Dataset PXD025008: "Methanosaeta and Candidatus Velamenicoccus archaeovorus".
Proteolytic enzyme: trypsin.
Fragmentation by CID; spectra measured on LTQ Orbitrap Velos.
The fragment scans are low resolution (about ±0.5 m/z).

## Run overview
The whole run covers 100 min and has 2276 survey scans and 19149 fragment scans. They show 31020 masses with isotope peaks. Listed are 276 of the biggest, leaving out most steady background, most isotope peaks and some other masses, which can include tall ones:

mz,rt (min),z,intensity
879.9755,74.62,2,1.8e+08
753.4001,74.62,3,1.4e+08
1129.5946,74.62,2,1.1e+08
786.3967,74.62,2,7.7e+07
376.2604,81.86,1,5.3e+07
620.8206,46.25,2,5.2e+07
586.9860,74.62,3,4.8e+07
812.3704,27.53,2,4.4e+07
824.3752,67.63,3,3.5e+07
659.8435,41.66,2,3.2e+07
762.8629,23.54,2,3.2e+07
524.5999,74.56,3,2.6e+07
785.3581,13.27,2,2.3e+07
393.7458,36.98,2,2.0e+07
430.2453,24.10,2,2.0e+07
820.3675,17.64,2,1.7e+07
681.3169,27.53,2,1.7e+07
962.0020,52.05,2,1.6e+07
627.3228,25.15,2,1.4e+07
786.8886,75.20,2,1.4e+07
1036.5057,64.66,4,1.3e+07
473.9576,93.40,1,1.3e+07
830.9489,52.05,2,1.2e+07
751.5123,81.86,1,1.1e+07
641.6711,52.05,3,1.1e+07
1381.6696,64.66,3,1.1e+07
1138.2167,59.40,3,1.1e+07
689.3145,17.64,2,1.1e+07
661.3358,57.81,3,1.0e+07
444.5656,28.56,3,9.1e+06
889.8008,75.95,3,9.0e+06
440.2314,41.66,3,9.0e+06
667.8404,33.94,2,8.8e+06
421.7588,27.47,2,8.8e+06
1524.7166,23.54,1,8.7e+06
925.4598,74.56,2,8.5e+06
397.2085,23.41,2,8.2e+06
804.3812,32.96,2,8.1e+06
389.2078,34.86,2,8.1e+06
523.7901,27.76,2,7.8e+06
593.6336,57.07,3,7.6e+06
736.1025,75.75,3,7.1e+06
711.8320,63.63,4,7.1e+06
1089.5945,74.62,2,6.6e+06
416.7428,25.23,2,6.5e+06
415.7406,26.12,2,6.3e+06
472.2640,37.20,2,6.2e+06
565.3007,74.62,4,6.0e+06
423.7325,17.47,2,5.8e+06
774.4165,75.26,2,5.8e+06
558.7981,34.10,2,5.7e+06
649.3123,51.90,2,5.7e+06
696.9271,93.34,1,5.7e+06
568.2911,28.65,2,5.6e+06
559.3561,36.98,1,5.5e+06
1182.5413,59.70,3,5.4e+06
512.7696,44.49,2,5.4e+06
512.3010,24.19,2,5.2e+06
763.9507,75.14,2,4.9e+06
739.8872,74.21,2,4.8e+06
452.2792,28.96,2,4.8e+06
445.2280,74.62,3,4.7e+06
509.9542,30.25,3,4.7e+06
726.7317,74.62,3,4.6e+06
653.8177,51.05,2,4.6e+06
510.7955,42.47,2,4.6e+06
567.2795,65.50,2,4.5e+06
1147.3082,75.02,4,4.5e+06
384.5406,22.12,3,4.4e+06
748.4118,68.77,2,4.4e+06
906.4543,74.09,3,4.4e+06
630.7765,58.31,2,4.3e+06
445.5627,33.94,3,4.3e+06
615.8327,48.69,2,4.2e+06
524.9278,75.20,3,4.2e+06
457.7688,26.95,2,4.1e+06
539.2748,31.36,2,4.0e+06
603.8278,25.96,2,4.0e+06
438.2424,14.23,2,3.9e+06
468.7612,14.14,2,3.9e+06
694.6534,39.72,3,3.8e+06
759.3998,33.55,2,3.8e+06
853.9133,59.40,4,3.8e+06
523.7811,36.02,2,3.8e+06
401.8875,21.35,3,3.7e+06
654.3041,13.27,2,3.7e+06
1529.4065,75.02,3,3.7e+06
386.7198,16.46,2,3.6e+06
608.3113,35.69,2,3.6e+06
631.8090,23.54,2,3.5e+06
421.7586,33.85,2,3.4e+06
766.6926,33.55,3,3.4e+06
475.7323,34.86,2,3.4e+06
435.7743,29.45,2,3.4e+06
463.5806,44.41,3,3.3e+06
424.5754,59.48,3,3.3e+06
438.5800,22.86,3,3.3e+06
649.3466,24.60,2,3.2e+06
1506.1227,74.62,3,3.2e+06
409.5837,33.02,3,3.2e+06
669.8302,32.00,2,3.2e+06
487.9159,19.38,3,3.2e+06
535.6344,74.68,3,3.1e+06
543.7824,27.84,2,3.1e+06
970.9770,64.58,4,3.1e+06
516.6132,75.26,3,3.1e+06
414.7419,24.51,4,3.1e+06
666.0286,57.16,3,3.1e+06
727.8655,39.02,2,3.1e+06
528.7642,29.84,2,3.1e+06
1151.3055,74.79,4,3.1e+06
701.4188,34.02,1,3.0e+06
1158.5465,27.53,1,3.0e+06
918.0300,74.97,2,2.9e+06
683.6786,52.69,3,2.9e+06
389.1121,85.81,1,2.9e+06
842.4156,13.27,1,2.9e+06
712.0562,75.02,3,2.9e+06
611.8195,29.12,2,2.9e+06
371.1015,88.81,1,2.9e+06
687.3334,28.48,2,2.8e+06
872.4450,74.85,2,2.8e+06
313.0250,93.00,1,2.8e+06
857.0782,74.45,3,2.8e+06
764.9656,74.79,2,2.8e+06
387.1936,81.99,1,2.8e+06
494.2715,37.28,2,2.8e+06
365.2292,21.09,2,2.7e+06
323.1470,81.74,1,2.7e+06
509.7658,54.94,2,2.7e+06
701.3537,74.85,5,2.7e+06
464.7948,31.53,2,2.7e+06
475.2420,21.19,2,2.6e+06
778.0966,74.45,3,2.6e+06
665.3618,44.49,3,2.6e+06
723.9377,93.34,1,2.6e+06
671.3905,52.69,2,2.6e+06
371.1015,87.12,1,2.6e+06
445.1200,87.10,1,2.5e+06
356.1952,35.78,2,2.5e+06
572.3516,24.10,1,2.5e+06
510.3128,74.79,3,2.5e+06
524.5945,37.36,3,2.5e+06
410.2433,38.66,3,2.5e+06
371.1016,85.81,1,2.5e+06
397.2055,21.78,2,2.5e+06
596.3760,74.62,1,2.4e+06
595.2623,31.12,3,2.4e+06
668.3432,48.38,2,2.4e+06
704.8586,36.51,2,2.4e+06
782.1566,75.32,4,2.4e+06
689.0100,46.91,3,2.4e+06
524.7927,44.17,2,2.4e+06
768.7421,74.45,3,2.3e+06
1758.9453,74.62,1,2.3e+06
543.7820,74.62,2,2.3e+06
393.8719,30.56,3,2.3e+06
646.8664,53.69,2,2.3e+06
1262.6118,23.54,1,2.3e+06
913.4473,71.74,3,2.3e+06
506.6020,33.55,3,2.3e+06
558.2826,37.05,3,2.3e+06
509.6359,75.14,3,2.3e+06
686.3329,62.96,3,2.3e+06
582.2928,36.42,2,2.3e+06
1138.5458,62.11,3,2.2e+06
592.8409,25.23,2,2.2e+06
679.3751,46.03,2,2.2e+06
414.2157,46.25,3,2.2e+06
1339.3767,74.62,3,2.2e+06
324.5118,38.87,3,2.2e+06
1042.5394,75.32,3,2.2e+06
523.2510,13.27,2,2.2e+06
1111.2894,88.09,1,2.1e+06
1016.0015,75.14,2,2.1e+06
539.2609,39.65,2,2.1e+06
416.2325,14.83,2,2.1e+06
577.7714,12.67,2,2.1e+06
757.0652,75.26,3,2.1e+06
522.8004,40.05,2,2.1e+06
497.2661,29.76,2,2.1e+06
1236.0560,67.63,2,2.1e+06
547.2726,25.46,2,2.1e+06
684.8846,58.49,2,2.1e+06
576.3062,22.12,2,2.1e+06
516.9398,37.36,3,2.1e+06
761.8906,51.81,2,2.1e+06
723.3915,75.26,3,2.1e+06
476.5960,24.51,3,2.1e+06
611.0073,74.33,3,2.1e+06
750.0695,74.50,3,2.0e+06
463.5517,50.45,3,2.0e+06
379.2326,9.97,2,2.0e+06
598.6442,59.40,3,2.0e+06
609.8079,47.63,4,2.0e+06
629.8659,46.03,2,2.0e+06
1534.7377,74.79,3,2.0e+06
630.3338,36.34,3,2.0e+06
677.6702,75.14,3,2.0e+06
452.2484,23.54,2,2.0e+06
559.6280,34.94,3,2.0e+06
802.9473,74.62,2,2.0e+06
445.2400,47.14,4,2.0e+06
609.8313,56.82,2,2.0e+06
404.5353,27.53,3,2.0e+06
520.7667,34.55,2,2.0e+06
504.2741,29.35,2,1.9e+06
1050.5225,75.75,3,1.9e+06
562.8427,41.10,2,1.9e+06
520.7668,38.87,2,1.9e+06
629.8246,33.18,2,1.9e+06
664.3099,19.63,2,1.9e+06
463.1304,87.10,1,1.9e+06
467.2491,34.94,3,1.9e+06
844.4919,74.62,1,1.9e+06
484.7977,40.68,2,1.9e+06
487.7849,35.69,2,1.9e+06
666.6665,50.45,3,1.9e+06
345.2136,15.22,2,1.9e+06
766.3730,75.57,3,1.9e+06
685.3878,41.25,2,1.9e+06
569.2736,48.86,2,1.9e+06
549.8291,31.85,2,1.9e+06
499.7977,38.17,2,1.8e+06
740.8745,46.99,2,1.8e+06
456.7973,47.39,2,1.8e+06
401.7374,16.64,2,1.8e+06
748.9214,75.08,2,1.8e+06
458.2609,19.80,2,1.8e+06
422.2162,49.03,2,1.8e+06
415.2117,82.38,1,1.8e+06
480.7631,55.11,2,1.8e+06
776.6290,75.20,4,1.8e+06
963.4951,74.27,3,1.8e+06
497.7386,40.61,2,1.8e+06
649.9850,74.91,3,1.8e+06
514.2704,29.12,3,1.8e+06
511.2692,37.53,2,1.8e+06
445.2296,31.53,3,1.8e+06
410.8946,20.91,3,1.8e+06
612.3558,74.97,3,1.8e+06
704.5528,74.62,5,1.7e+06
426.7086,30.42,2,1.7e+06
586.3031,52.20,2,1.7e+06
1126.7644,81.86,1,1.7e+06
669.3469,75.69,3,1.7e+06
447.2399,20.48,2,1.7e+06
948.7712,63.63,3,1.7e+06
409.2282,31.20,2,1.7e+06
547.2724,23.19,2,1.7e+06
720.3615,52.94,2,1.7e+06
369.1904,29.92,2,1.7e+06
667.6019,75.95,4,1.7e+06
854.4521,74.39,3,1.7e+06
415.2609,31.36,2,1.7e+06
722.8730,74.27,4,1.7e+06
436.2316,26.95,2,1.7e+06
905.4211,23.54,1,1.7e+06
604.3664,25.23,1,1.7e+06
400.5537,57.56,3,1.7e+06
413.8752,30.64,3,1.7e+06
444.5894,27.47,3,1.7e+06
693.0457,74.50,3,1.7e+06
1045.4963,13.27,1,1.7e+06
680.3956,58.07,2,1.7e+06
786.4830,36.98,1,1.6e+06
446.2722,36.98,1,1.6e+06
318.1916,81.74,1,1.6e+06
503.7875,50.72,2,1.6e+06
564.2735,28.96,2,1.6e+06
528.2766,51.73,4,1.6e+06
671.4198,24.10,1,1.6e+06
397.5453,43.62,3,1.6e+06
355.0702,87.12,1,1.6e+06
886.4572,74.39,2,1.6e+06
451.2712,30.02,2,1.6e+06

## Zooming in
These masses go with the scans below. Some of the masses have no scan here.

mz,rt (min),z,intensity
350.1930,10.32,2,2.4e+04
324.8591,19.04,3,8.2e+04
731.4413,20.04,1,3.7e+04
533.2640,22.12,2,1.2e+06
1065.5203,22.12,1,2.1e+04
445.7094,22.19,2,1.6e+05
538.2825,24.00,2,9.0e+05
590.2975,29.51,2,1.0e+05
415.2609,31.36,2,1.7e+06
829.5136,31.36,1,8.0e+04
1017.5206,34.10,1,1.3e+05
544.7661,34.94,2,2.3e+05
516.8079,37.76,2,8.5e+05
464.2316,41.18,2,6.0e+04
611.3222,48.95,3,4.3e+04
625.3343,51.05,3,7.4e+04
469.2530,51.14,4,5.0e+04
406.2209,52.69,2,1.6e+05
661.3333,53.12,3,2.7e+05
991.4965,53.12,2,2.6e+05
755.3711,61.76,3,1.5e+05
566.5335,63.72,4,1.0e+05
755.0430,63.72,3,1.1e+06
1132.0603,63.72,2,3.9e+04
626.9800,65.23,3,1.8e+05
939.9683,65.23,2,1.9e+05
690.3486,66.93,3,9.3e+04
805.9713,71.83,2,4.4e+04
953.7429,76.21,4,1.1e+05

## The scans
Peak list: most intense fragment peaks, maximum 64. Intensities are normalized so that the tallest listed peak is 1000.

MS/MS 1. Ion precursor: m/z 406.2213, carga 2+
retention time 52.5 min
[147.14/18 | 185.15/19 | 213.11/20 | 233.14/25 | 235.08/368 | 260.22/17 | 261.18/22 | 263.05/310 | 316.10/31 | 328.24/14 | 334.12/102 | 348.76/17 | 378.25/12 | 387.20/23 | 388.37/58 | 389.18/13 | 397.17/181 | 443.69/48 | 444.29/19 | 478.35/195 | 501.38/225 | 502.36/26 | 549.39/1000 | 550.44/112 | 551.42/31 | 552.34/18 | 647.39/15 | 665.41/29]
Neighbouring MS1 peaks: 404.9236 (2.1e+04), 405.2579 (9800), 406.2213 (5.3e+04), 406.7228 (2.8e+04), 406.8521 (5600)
Best hit: DFAAFIK - 0.98
Annotated peaks: 147.14 is y1, 235.08 is a2, 260.22 is y2, 263.05 is b2, 316.10 is b3-H2O, 334.12 is b3, 387.20 is b4-H2O, 397.17 is parent-H2O++, 478.35 is y4, 549.39 is y5, 550.44 is y5 isotope, 647.39 is b6-H2O, 665.41 is b6

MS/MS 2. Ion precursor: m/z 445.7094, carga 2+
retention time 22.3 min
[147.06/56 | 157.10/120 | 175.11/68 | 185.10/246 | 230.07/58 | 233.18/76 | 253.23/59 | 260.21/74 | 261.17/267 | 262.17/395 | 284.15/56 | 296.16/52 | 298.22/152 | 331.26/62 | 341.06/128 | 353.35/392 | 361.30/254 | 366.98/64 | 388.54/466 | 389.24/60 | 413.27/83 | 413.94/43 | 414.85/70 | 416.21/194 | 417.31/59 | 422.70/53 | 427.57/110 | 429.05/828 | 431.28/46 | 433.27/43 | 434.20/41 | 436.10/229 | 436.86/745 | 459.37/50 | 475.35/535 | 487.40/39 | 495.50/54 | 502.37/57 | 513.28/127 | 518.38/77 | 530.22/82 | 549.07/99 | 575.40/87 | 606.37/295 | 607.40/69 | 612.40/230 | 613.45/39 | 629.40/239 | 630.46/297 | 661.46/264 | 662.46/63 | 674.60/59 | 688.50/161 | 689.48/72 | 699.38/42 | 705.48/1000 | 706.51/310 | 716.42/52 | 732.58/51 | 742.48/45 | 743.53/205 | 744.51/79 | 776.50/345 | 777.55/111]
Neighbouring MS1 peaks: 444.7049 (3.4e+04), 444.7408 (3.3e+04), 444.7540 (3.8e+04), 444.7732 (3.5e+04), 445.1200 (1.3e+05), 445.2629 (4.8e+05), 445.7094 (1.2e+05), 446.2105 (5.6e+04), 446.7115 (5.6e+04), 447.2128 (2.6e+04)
Best hit: GGDWNVSR - 0.99
Annotated peaks: 157.10 is y1-H2O, 175.11 is y1, 230.07 is b3, 262.17 is y2, 331.26 is y5++, 361.30 is y3, 416.21 is b4, 436.86 is parent-H2O++, 475.35 is y4, 513.28 is b5-NH3, 530.22 is b5, 612.40 is b6-NH3, 613.45 is b6-NH3 isotope, 629.40 is b6, 661.46 is y5, 662.46 is y5 isotope, 699.38 is b7-NH3, 716.42 is b7, 776.50 is y6, 777.55 is y6 isotope

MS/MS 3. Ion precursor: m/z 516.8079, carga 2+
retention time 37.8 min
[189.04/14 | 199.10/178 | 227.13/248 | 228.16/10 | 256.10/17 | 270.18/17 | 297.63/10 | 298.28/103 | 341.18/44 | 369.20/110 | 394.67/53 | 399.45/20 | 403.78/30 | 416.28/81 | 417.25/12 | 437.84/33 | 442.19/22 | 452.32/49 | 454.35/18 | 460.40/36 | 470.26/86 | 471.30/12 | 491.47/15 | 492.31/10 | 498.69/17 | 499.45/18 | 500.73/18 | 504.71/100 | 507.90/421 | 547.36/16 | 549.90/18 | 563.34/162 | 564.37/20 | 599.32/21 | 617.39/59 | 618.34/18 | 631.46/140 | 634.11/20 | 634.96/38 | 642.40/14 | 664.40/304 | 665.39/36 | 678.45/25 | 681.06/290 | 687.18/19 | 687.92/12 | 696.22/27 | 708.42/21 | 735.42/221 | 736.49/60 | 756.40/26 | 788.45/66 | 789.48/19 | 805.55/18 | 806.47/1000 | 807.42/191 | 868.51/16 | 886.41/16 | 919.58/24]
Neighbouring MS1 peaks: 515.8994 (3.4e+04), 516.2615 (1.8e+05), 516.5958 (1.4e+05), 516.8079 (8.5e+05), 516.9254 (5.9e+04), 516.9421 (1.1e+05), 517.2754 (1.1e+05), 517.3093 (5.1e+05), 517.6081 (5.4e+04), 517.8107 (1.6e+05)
Best hit: LLAATFPATK - 0.99
Annotated peaks: 199.10 is a2, 227.13 is b2, 298.28 is b3, 341.18 is a4, 369.20 is b4, 403.78 is y8++, 416.28 is y4, 417.25 is y4 isotope, 452.32 is b5-H2O, 460.40 is y9++, 470.26 is b5, 471.30 is b5 isotope, 507.90 is parent-H2O++, 563.34 is y5, 564.37 is y5 isotope, 599.32 is b6-H2O, 617.39 is b6, 618.34 is b6 isotope, 664.40 is y6, 665.39 is y6 isotope, 735.42 is y7, 736.49 is y7 isotope, 788.45 is y8-H2O, 806.47 is y8, 807.42 is y8 isotope, 919.58 is y9

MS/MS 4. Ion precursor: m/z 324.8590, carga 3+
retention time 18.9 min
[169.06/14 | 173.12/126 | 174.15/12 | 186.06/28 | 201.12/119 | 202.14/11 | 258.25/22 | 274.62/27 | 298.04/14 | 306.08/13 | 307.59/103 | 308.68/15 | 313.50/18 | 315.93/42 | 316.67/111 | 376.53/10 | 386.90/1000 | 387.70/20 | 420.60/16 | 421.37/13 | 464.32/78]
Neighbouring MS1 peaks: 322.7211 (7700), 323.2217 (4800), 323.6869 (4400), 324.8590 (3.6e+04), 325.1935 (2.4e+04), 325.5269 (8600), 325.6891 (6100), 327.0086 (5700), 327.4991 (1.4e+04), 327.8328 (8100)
Best hit: EAWKLAVR - 0.45
Annotated peaks: 173.12 is a2 or y3++, 201.12 is b2, 386.90 is y6++

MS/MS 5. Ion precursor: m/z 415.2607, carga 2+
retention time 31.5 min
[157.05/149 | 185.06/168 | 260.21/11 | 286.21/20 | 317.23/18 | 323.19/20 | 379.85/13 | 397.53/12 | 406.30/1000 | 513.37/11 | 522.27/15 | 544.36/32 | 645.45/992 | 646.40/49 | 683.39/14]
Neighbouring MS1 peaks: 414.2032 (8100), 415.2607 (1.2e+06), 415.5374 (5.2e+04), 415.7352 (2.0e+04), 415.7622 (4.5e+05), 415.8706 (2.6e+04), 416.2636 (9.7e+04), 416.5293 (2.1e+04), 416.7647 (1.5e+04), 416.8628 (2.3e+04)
Best hit: AITNLGLK - 0.99
Annotated peaks: 157.05 is a2, 185.06 is b2, 260.21 is y2, 286.21 is b3, 317.23 is y3, 323.19 is y6++, 406.30 is parent-H2O++, 513.37 is b5, 544.36 is y5, 645.45 is y6, 646.40 is y6 isotope, 683.39 is b7

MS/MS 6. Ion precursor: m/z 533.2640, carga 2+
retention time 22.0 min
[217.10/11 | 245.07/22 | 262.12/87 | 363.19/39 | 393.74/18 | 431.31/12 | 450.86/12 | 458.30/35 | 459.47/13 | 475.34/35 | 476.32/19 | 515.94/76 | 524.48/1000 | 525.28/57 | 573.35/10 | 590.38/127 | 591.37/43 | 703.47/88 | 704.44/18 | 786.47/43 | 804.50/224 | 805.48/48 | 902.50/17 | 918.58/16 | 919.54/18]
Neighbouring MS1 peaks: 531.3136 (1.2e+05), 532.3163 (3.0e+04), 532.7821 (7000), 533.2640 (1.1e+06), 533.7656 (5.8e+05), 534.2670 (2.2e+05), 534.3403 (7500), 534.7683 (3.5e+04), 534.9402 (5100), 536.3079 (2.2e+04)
Best hit: FNTIDQAEK - 0.99
Annotated peaks: 245.07 is b2-NH3, 262.12 is b2, 363.19 is b3, 475.34 is y4, 524.48 is parent-H2O++, 590.38 is y5, 591.37 is b5, 703.47 is y6, 704.44 is y6 isotope, 786.47 is y7-H2O, 804.50 is y7, 805.48 is y7 isotope, 902.50 is b8-NH3, 919.54 is b8

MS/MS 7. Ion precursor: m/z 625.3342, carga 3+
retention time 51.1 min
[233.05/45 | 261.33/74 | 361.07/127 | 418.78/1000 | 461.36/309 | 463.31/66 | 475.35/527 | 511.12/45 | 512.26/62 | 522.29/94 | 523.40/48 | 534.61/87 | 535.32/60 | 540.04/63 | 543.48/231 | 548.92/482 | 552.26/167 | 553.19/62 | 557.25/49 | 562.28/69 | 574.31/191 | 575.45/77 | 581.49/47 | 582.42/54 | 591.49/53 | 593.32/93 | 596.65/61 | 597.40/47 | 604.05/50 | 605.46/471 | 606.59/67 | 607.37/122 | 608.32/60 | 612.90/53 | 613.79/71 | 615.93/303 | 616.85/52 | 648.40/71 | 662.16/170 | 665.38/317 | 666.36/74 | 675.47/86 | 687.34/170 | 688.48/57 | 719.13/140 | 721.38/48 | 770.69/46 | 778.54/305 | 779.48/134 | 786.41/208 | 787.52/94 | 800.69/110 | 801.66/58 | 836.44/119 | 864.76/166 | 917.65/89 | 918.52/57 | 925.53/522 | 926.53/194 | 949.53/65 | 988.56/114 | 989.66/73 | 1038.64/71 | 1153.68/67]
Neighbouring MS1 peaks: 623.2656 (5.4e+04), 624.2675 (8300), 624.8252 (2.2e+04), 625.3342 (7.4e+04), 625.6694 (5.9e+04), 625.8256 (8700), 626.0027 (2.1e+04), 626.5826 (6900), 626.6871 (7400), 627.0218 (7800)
Best hit: RLDHAQDIFLLNYQK - 0.99
Annotated peaks: 361.07 is b6++, 418.78 is b7++, 463.31 is y7++, 475.35 is b8++, 522.29 is b4, 548.92 is b9++, 552.26 is y4, 553.19 is y4 isotope, 593.32 is b5, 605.46 is b10++, 648.40 is y5-NH3, 662.16 is b11++, 665.38 is y5, 666.36 is y5 isotope, 719.13 is b12++, 721.38 is b6, 778.54 is y6, 779.48 is y6 isotope, 800.69 is b13++, 836.44 is b7, 864.76 is b14++, 925.53 is y7, 926.53 is y7 isotope, 949.53 is b8, 1038.64 is y8, 1153.68 is y9

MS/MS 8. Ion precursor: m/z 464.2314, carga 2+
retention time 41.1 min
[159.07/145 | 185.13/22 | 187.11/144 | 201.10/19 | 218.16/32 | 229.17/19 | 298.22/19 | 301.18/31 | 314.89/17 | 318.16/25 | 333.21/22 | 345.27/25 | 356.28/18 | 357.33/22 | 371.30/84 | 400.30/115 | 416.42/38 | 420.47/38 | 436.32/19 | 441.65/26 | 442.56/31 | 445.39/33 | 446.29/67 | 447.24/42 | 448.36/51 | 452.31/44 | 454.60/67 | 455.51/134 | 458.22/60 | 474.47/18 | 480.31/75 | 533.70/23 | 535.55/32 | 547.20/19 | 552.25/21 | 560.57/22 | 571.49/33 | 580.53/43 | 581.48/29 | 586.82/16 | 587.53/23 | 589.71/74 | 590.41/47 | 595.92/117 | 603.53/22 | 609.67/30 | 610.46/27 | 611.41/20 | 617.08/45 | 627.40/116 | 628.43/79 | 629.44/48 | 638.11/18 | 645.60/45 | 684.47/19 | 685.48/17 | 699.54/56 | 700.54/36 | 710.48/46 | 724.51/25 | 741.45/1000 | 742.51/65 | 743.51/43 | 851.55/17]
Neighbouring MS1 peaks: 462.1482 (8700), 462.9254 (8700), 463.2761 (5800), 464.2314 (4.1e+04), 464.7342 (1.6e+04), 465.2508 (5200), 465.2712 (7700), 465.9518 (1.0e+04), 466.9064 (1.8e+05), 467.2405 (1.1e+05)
Best hit: SVNFFDAK - 0.99
Annotated peaks: 159.07 is a2, 187.11 is b2, 218.16 is y2, 301.18 is b3, 333.21 is y3, 371.30 is y6++, 448.36 is b4, 455.51 is parent-H2O++, 480.31 is y4, 627.40 is y5, 710.48 is b6, 741.45 is y6, 742.51 is y6 isotope

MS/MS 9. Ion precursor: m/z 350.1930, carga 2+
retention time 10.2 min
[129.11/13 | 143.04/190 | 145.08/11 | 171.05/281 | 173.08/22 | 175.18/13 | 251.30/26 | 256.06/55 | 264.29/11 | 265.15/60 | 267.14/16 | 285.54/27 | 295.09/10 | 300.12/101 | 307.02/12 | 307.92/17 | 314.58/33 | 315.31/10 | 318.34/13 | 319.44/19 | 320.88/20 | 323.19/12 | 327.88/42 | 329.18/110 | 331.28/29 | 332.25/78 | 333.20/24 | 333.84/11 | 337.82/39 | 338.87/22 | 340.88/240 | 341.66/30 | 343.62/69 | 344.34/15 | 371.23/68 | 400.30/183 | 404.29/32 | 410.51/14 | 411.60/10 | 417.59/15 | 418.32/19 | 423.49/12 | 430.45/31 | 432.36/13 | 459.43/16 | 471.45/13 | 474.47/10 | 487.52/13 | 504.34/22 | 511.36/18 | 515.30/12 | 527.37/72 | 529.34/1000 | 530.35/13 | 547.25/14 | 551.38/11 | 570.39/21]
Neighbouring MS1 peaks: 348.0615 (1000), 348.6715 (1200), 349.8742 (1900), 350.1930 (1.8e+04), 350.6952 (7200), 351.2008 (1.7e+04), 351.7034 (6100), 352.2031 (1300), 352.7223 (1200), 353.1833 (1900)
Best hit: AVEAPGR - 0.85
Annotated peaks: 143.04 is a2, 171.05 is b2, 265.15 is y5++, 300.12 is b3, 329.18 is y3, 371.23 is b4, 400.30 is y4, 529.34 is y5, 530.35 is y5 isotope

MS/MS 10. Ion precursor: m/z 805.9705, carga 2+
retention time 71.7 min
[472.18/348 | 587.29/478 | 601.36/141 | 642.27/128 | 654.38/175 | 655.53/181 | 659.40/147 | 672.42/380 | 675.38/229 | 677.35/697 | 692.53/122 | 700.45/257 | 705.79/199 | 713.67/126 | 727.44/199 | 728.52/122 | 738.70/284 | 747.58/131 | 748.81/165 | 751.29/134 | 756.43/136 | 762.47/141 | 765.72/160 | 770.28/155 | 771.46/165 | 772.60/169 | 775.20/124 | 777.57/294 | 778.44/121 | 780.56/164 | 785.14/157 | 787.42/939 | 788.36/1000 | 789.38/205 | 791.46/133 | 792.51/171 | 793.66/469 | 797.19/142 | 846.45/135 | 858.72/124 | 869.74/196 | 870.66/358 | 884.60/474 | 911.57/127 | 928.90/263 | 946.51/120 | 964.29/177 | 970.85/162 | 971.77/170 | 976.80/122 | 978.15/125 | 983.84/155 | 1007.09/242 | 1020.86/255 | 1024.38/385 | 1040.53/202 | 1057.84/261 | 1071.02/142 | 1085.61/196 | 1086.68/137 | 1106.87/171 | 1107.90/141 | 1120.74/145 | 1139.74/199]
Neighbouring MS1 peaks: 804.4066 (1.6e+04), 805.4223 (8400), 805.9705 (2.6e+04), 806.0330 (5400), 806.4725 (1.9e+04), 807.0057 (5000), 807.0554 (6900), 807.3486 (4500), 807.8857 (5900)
Best hit: unknown

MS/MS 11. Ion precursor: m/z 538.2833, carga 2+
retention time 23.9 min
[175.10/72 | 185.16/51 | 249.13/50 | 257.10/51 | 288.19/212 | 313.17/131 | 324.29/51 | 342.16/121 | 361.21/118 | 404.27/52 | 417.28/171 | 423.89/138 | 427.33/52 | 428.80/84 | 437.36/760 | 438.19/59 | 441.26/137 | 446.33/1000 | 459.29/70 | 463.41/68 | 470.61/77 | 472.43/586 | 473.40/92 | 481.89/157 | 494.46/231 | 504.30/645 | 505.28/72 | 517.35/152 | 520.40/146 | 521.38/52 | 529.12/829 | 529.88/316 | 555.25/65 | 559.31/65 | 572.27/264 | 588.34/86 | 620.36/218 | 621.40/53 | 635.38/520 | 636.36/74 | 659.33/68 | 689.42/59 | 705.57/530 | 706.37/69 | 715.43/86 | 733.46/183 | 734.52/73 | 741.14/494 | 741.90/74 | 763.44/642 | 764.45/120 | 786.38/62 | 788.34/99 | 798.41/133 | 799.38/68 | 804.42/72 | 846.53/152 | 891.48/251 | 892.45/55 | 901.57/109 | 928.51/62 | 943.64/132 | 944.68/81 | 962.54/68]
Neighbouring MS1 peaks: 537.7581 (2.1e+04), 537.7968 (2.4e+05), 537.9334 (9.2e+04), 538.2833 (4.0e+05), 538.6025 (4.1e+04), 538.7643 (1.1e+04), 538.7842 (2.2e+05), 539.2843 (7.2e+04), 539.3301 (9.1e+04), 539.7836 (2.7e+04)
Best hit: LAQQMSEIR - 0.99
Annotated peaks: 175.10 is y1, 185.16 is b2, 288.19 is y2, 313.17 is b3, 417.28 is y3, 437.36 is y7-H2O++, 441.26 is b4, 446.33 is y7++, 481.89 is y8++, 504.30 is y4, 505.28 is y4 isotope, 529.12 is parent-H2O++, 555.25 is b5-NH3, 572.27 is b5, 635.38 is y5, 636.36 is y5 isotope, 659.33 is b6, 763.44 is y6, 764.45 is y6 isotope, 788.34 is b7, 891.48 is y7, 892.45 is y7 isotope, 901.57 is b8, 962.54 is y8

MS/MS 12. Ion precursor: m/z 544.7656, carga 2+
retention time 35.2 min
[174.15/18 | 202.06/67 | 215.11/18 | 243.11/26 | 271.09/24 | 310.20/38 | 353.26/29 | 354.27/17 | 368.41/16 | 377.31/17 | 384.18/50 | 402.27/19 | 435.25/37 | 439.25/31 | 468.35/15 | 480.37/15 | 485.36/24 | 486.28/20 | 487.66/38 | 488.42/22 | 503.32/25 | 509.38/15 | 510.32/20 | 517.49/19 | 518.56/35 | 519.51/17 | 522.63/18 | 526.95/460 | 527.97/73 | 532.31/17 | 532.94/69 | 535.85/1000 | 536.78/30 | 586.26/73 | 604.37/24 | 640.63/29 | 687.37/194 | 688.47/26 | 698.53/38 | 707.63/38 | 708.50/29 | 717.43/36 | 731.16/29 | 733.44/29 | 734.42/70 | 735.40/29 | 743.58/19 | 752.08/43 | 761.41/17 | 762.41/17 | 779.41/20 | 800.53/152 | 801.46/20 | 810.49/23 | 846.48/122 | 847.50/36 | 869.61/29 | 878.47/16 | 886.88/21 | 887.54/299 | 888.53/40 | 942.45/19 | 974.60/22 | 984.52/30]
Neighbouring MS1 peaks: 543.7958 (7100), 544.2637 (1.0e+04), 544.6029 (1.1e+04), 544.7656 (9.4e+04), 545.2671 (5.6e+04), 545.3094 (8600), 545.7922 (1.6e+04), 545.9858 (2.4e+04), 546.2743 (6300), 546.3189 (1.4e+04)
Best hit: NSSLTFEYK - 0.99
Annotated peaks: 202.06 is b2, 271.09 is b3-H2O, 310.20 is y2, 384.18 is b4-H2O, 439.25 is y3, 485.36 is b5-H2O, 503.32 is b5, 535.85 is parent-H2O++, 586.26 is y4, 687.37 is y5, 688.47 is y5 isotope, 779.41 is b7, 800.53 is y6, 801.46 is y6 isotope, 869.61 is y7-H2O, 887.54 is y7, 888.53 is y7 isotope, 974.60 is y8

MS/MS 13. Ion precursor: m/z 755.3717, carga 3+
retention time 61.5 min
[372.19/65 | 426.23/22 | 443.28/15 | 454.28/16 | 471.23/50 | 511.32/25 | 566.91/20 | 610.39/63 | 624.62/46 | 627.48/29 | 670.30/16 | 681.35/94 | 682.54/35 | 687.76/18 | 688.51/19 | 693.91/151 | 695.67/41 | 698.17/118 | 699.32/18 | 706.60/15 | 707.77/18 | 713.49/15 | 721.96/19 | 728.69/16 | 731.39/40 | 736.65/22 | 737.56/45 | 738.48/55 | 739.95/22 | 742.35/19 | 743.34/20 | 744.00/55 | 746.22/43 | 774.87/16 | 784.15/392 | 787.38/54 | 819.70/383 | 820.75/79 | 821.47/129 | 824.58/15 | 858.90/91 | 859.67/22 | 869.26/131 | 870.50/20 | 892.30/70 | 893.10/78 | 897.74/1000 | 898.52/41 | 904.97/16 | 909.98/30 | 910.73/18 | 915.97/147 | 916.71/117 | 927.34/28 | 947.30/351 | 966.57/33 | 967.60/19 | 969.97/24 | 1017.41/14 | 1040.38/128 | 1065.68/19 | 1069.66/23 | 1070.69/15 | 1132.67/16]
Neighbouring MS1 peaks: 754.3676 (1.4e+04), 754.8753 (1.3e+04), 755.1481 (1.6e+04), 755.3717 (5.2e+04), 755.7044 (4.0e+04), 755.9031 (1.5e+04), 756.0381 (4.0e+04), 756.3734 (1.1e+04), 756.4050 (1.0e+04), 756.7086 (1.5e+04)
Best hit: ANWVGVAGDFN(+0.98)SWKPDSLTAK - 0.98
Annotated peaks: 372.19 is b3, 471.23 is b4, 511.32 is b5-NH3, 627.48 is b6, 681.35 is b7-NH3, 682.54 is b7-NH3 isotope, 693.91 is y19+++, 698.17 is y12++ or b7, 731.39 is y7, 784.15 is y14++, 819.70 is y15++, 869.26 is y16++, 897.74 is y17++, 916.71 is b17++, 947.30 is y18++, 1040.38 is y19++

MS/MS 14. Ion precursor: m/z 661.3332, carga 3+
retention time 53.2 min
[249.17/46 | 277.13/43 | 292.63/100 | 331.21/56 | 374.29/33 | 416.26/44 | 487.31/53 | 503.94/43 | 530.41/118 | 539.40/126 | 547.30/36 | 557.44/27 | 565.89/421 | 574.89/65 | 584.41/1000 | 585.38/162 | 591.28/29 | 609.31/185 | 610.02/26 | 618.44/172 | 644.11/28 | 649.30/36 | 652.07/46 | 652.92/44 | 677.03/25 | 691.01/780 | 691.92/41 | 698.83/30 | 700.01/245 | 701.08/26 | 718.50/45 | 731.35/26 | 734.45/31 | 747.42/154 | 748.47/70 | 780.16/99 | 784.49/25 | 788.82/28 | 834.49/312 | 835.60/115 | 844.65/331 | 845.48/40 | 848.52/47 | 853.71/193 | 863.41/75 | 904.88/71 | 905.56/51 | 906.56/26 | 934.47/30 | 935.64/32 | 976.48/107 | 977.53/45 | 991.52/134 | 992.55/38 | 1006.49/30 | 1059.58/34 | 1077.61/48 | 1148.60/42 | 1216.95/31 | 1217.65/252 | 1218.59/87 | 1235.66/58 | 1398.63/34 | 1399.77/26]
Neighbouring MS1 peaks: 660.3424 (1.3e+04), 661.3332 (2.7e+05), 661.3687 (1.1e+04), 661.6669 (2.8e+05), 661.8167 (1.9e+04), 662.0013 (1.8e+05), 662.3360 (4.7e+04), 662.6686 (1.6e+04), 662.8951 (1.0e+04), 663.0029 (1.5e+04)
Best hit: YLEGGDVEITASYPAGAIR - 0.99
Annotated peaks: 249.17 is a2, 277.13 is b2, 292.63 is y6++, 374.29 is y7++, 416.26 is y4, 487.31 is y5, 503.94 is y10++, 530.41 is b10-H2O++, 539.40 is b10++, 565.89 is b11-H2O++, 574.89 is b11++, 584.41 is y6, 585.38 is y6 isotope, 609.31 is b12-H2O++, 618.44 is b12++, 691.01 is b13-H2O++, 700.01 is b13++, 734.45 is b7, 747.42 is y7, 780.16 is y16-H2O++, 834.49 is y8, 835.60 is y8 isotope, 844.65 is y17-H2O++, 853.71 is y17++, 863.41 is b8, 905.56 is y9, 906.56 is y9 isotope, 976.48 is b9, 977.53 is b9 isotope, 1006.49 is y10, 1059.58 is b10-H2O, 1077.61 is b10, 1148.60 is b11, 1217.65 is b12-H2O, 1218.59 is b12-H2O isotope, 1235.66 is b12, 1398.63 is b13, 1399.77 is b13 isotope

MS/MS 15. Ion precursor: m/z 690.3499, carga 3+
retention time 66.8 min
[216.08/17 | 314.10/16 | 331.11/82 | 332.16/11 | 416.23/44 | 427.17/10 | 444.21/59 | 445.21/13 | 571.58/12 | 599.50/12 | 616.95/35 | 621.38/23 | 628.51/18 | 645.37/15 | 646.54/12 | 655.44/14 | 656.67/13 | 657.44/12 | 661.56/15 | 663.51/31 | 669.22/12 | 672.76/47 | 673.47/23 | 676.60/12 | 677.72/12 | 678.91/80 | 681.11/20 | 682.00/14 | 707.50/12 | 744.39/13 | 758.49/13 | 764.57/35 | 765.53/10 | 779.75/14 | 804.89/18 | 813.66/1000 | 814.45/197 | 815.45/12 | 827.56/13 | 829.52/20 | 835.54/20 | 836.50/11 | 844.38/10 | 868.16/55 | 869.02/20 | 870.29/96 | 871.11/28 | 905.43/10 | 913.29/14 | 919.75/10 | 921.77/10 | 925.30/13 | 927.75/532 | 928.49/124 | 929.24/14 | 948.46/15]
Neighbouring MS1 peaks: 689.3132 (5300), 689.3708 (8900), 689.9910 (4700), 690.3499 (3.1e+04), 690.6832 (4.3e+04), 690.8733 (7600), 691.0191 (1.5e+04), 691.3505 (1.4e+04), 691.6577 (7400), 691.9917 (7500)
Best hit: SQDIPQDIITMSSEVHLR - 0.90
Annotated peaks: 331.11 is b3, 416.23 is a4, 444.21 is b4, 445.21 is b4 isotope, 764.57 is b14-H2O++, 813.66 is y14++, 870.29 is y15++, 927.75 is y16++

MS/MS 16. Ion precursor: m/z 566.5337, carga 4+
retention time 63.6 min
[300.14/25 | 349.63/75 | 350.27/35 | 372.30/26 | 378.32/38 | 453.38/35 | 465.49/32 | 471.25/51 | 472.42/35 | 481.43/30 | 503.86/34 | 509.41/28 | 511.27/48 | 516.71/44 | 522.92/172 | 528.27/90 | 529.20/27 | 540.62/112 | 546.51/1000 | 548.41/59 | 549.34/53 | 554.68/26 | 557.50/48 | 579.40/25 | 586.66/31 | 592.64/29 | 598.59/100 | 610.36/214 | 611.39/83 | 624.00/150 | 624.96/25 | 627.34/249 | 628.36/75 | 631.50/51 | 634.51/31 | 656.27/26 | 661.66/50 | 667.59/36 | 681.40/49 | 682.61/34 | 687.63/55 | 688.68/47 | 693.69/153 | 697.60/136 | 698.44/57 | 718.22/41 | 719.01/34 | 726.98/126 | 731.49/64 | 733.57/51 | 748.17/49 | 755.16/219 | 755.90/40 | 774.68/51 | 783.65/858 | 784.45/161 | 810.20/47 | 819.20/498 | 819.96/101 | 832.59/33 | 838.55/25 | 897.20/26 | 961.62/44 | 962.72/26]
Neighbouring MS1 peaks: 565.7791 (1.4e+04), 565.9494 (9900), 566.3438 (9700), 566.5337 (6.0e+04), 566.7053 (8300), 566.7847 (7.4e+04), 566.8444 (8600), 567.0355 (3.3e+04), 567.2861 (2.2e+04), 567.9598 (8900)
Compared with scan 13, the neutral mass is about 0.99 Da lighter. Shared peaks include that scan's b4, b6, y14++ and y15++.
Best hit: ANWVGVAGDFNSWKPDSLTAK - 0.99
Annotated peaks: 471.25 is b4, 522.92 is y14+++, 528.27 is b5, 529.20 is b5 isotope, 546.51 is y15+++, 598.59 is y17+++, 624.00 is y11++, 627.34 is b6, 628.36 is b6 isotope, 693.69 is y19+++ or b13-H2O++, 697.60 is y12++, 755.16 is y13++, 783.65 is y14++, 819.20 is y15++

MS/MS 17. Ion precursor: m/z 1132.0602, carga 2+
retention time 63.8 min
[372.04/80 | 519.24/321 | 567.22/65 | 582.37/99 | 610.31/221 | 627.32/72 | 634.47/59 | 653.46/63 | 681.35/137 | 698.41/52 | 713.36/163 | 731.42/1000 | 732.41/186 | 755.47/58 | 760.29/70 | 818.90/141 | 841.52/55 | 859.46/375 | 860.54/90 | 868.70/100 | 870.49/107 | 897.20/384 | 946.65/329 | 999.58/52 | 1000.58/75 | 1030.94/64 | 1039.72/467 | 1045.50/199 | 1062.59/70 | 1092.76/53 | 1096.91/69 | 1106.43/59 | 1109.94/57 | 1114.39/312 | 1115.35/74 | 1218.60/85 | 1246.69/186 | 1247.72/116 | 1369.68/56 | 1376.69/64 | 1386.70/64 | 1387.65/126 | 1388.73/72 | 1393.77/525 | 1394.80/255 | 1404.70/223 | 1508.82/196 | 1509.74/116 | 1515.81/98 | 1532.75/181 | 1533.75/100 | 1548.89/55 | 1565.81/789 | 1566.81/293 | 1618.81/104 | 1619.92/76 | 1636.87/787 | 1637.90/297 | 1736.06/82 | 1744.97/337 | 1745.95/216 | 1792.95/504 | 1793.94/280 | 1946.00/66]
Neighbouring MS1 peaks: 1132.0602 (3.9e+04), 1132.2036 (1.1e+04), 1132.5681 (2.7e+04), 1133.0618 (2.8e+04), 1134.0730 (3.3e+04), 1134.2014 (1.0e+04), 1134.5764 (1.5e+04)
Best hit: ANWVGVAGDFNSWKPDSLTAK - 0.99
Annotated peaks: 519.24 is y5, 610.31 is b6-NH3, 627.32 is b6, 634.47 is y6, 681.35 is b7-NH3, 698.41 is b7, 713.36 is y7-H2O, 731.42 is y7, 732.41 is y7 isotope, 755.47 is b8, 818.90 is y15++, 841.52 is y8-H2O, 859.46 is y8, 860.54 is y8 isotope, 868.70 is y16++, 870.49 is b9, 897.20 is y17++, 946.65 is y18++, 999.58 is b10-H2O, 1000.58 is b10-NH3, 1039.72 is y19++, 1045.50 is y9, 1218.60 is b12, 1246.69 is y11, 1247.72 is y11 isotope, 1386.70 is b13-H2O, 1387.65 is b13-NH3, 1388.73 is b13-NH3 isotope, 1393.77 is y12, 1394.80 is y12 isotope, 1404.70 is b13, 1508.82 is y13, 1509.74 is y13 isotope, 1515.81 is b14-NH3, 1532.75 is b14, 1533.75 is b14 isotope, 1548.89 is y14-NH3, 1565.81 is y14, 1566.81 is y14 isotope, 1618.81 is y15-H2O, 1619.92 is y15-H2O isotope, 1636.87 is y15, 1637.90 is y15 isotope, 1736.06 is y16, 1744.97 is b16, 1745.95 is b16 isotope, 1792.95 is y17, 1793.94 is y17 isotope

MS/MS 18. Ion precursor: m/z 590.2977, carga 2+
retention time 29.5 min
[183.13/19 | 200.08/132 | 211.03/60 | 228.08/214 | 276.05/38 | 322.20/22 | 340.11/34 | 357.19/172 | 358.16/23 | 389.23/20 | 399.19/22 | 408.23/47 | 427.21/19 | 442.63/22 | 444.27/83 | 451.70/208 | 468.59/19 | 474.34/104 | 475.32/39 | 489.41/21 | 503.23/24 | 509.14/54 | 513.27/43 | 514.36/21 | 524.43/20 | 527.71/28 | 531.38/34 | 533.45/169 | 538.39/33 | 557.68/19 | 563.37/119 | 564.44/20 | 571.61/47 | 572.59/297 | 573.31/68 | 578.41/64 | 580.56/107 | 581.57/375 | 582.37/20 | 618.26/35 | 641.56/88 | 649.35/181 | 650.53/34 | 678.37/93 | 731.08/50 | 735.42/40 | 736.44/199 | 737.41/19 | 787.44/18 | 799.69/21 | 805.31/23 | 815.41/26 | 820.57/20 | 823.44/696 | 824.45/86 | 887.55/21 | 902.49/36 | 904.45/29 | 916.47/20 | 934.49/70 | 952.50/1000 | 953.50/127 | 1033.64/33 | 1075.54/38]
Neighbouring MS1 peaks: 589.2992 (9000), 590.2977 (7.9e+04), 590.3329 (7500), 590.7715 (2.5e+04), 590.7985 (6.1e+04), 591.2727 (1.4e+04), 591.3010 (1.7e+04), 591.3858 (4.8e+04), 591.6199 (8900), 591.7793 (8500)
Best hit: VQELDGYEVK - 0.85
Annotated peaks: 200.08 is a2, 228.08 is b2, 340.11 is b3-NH3, 357.19 is b3, 538.39 is y4, 581.57 is parent-H2O++, 805.31 is b7, 823.44 is y7, 824.45 is y7 isotope, 916.47 is b8-H2O, 952.50 is y8, 953.50 is y8 isotope, 1033.64 is b9

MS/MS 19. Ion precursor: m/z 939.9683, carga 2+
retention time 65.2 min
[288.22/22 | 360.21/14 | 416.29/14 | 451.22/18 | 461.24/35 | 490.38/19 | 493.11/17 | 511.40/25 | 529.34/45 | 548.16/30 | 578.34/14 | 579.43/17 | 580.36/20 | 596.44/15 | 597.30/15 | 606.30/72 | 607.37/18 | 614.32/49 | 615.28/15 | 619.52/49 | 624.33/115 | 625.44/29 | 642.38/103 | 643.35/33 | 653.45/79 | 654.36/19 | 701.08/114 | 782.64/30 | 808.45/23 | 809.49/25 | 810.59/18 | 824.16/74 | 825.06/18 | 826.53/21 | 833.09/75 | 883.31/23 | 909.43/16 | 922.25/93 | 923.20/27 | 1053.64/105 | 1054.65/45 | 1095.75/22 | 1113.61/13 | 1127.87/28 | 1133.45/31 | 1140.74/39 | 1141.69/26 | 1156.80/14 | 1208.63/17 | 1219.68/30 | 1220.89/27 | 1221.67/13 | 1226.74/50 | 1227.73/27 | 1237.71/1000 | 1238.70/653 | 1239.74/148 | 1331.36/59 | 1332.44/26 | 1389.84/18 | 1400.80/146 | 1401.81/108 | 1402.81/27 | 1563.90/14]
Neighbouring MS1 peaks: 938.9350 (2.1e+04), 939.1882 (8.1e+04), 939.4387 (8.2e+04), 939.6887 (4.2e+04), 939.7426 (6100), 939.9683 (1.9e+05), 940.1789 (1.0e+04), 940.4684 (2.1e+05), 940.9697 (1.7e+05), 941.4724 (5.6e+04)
Best hit: ITTYYPSPFGVYSDLR - 0.99
Annotated peaks: 461.24 is b4-H2O, 490.38 is y4, 614.32 is a5, 619.52 is y11++, 624.33 is b5-H2O, 625.44 is b5-H2O isotope, 642.38 is b5, 643.35 is b5 isotope, 653.45 is y5, 654.36 is y5 isotope, 701.08 is y12++, 782.64 is y13++, 808.45 is b7-H2O, 809.49 is y7, 826.53 is b7, 833.09 is y14++, 1053.64 is y9, 1054.65 is y9 isotope, 1140.74 is y10, 1141.69 is y10 isotope, 1219.68 is y11-H2O, 1226.74 is b11, 1227.73 is b11 isotope, 1237.71 is y11, 1238.70 is y11 isotope, 1389.84 is b12, 1400.80 is y12, 1401.81 is y12 isotope

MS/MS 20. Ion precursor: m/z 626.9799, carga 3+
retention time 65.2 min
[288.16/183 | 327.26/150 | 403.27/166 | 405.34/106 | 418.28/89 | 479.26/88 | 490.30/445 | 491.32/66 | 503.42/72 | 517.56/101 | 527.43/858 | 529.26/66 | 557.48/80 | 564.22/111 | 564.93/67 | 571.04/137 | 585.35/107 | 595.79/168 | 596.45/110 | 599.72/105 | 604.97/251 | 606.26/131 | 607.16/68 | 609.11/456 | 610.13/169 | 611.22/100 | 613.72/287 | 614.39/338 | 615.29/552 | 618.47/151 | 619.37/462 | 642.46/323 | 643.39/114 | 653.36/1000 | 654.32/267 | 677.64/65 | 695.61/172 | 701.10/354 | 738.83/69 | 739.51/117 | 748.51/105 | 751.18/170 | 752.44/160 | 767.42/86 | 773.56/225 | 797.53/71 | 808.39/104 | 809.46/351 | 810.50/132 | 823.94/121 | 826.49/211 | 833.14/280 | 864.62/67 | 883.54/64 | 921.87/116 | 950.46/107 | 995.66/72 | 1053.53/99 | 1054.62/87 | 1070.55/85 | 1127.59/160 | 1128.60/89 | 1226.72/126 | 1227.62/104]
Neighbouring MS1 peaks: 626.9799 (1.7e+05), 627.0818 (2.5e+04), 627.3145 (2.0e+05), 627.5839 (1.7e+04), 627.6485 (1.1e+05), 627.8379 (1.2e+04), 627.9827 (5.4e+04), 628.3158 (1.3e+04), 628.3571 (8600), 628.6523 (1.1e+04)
Same neutral mass as scan 19, at another charge and at about the same time. The peaks in common include scan 19's b11, y4, y5, y7, y9, y11++, y12++ and y14++.
Best hit: ITTYYPSPFGVYSDLR - 0.99
Annotated peaks: 288.16 is y2, 327.26 is y5++, 403.27 is y3, 405.34 is y7++, 479.26 is b4, 490.30 is y4, 491.32 is y4 isotope, 527.43 is y9++, 564.22 is b10++, 571.04 is y10++, 604.97 is b11-H2O++, 613.72 is b11++, 619.37 is y11++, 642.46 is b5, 643.39 is b5 isotope, 653.36 is y5, 654.32 is y5 isotope, 695.61 is b12++, 701.10 is y12++, 738.83 is b13++, 752.44 is y6, 773.56 is y13-H2O++, 808.39 is b7-H2O, 809.46 is y7, 810.50 is y7 isotope, 823.94 is y14-H2O++, 826.49 is b7, 833.14 is y14++, 883.54 is y15++, 1053.53 is y9, 1070.55 is b9, 1127.59 is b10, 1128.60 is b10 isotope, 1226.72 is b11, 1227.62 is b11 isotope

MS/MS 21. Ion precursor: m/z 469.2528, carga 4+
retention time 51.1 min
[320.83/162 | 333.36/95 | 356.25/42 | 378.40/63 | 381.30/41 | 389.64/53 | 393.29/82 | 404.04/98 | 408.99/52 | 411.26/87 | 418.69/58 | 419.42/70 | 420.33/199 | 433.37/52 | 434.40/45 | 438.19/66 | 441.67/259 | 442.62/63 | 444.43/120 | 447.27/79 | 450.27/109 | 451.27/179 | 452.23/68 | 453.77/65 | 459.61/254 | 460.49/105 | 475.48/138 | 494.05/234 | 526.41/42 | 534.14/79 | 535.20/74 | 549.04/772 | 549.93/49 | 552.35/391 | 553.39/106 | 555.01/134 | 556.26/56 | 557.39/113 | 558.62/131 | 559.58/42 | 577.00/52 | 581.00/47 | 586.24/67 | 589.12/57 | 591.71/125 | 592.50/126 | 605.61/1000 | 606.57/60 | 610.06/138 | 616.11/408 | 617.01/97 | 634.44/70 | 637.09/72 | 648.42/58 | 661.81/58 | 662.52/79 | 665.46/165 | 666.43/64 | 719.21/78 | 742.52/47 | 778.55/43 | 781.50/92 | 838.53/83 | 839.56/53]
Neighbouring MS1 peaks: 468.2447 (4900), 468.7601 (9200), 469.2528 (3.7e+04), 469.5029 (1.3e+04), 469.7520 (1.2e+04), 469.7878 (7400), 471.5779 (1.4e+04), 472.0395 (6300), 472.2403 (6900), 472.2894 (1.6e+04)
Same neutral mass as scan 7, at another charge and at about the same time. Shared peaks include scan 7's b8++, b9++, b10++, y4, y5 and y6.
Best hit: RLDHAQDIFLLNYQK - 0.99
Annotated peaks: 333.36 is y5++, 404.04 is b10+++, 438.19 is y3, 475.48 is b8++, 549.04 is b9++, 552.35 is y4, 553.39 is y4 isotope, 605.61 is b10++, 665.46 is y5, 666.43 is y5 isotope, 778.55 is y6

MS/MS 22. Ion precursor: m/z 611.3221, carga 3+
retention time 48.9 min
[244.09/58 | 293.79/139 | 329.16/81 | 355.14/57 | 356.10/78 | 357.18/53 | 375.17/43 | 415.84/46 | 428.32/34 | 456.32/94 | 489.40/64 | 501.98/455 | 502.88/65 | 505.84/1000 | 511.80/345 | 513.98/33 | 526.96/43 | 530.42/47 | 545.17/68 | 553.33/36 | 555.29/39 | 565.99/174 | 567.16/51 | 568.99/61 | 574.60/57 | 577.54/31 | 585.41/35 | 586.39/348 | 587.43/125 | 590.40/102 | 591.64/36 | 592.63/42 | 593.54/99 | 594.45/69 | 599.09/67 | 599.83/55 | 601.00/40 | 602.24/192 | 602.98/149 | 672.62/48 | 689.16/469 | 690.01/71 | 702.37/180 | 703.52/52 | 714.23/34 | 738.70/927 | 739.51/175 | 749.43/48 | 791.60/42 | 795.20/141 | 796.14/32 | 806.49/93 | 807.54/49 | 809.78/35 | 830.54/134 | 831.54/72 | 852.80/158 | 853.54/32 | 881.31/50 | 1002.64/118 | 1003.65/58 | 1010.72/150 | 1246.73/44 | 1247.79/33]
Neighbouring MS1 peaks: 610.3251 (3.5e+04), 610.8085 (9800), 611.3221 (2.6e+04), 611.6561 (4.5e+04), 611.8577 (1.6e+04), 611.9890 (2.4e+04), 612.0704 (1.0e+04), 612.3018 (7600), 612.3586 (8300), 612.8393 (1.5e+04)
Best hit: AGDIVM(+15.99)VKPVGYPWGAR - 0.99
Annotated peaks: 244.09 is b3, 293.79 is y5++, 329.16 is a4, 415.84 is b8++, 428.32 is a5, 456.32 is b5, 489.40 is y4, 501.98 is y9++, 513.98 is b10++, 565.99 is y10++, 585.41 is b6-H2O, 586.39 is y5, 587.43 is y5 isotope, 672.62 is b13++, 689.16 is y12++, 702.37 is b7, 703.52 is b7 isotope, 738.70 is y13++, 749.43 is y6, 795.20 is y14++, 806.49 is y7, 807.54 is y7 isotope, 830.54 is b8, 831.54 is b8 isotope, 852.80 is y15++, 1002.64 is y9, 1003.65 is y9 isotope, 1246.73 is b12, 1247.79 is b12 isotope

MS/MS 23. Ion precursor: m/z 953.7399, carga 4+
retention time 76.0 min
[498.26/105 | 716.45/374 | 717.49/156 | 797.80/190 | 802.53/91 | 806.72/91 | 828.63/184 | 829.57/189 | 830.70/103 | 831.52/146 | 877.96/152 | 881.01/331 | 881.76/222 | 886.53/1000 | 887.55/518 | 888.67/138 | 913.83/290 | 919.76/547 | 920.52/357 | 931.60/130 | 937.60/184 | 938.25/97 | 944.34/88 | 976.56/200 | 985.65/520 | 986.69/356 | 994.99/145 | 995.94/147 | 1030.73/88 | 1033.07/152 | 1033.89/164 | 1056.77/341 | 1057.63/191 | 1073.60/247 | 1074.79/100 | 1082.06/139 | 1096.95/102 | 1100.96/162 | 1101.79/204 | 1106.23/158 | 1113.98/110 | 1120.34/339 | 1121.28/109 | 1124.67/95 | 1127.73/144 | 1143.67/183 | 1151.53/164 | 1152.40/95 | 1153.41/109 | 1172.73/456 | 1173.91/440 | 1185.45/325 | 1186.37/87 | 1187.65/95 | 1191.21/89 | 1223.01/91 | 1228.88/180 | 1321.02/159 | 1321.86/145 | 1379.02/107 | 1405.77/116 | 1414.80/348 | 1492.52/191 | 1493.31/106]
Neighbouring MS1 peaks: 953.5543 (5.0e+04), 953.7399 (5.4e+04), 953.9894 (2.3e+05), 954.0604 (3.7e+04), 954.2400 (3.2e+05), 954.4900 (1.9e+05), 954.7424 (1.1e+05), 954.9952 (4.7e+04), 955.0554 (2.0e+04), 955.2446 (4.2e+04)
Best hit: GIANVATGFLEVPQTIGQEWKESNN(+0.98)AAVGIFAGFFK - 0.30 or GIANVATGFLEVPQTIGQEWKESN(+0.98)NAAVGIFAGFFK - 0.25 or GIANVATGFLEVPQTIGQ(+0.98)EWKESNNAAVGIFAGFFK - 0.15 or GIANVATGFLEVPQ(+0.98)TIGQEWKESNNAAVGIFAGFFK - 0.05
These differ only in where the modification sits.
Annotated peaks, taking the likeliest candidate: 498.26 is y4, 716.45 is y6, 717.49 is y6 isotope, 829.57 is y7, 830.70 is y7 isotope, 831.52 is b9, 881.01 is y24+++, 886.53 is y8, 887.55 is y8 isotope, 985.65 is y9, 986.69 is y9 isotope, 1056.77 is b20++ or y10, 1073.60 is b11, 1074.79 is b11 isotope, 1120.34 is y31+++ or b21++, 1127.73 is y11, 1172.73 is b12, 1185.45 is b22++, 1228.88 is b23++, 1321.02 is y24++, 1379.02 is b26++, 1492.52 is b29++

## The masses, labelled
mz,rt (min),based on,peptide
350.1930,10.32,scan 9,AVEAPGR
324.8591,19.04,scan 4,EAWKLAVR (only a guess)
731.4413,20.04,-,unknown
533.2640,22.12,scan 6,FNTIDQAEK
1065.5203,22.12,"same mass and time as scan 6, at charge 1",FNTIDQAEK
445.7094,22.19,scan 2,GGDWNVSR
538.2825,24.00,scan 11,LAQQMSEIR
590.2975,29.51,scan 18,VQELDGYEVK
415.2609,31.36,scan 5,AITNLGLK
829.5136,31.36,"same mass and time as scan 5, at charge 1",AITNLGLK
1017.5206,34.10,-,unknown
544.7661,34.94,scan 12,NSSLTFEYK
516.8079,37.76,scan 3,LLAATFPATK
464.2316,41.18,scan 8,SVNFFDAK
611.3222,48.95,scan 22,AGDIVM(+15.99)VKPVGYPWGAR
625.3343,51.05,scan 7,RLDHAQDIFLLNYQK
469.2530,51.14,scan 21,RLDHAQDIFLLNYQK
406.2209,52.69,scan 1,DFAAFIK
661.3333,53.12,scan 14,YLEGGDVEITASYPAGAIR
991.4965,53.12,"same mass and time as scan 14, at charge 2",YLEGGDVEITASYPAGAIR
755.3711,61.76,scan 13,ANWVGVAGDFN(+0.98)SWKPDSLTAK
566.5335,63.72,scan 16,ANWVGVAGDFNSWKPDSLTAK
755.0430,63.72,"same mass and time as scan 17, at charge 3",ANWVGVAGDFNSWKPDSLTAK
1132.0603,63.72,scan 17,ANWVGVAGDFNSWKPDSLTAK
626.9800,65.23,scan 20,ITTYYPSPFGVYSDLR
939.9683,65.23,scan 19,ITTYYPSPFGVYSDLR
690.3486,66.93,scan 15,SQDIPQDIITMSSEVHLR
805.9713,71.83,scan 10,unknown
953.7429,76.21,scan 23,GIANVATGFLEVPQTIGQEWKESNN(+0.98)AAVGIFAGFFK (only a guess)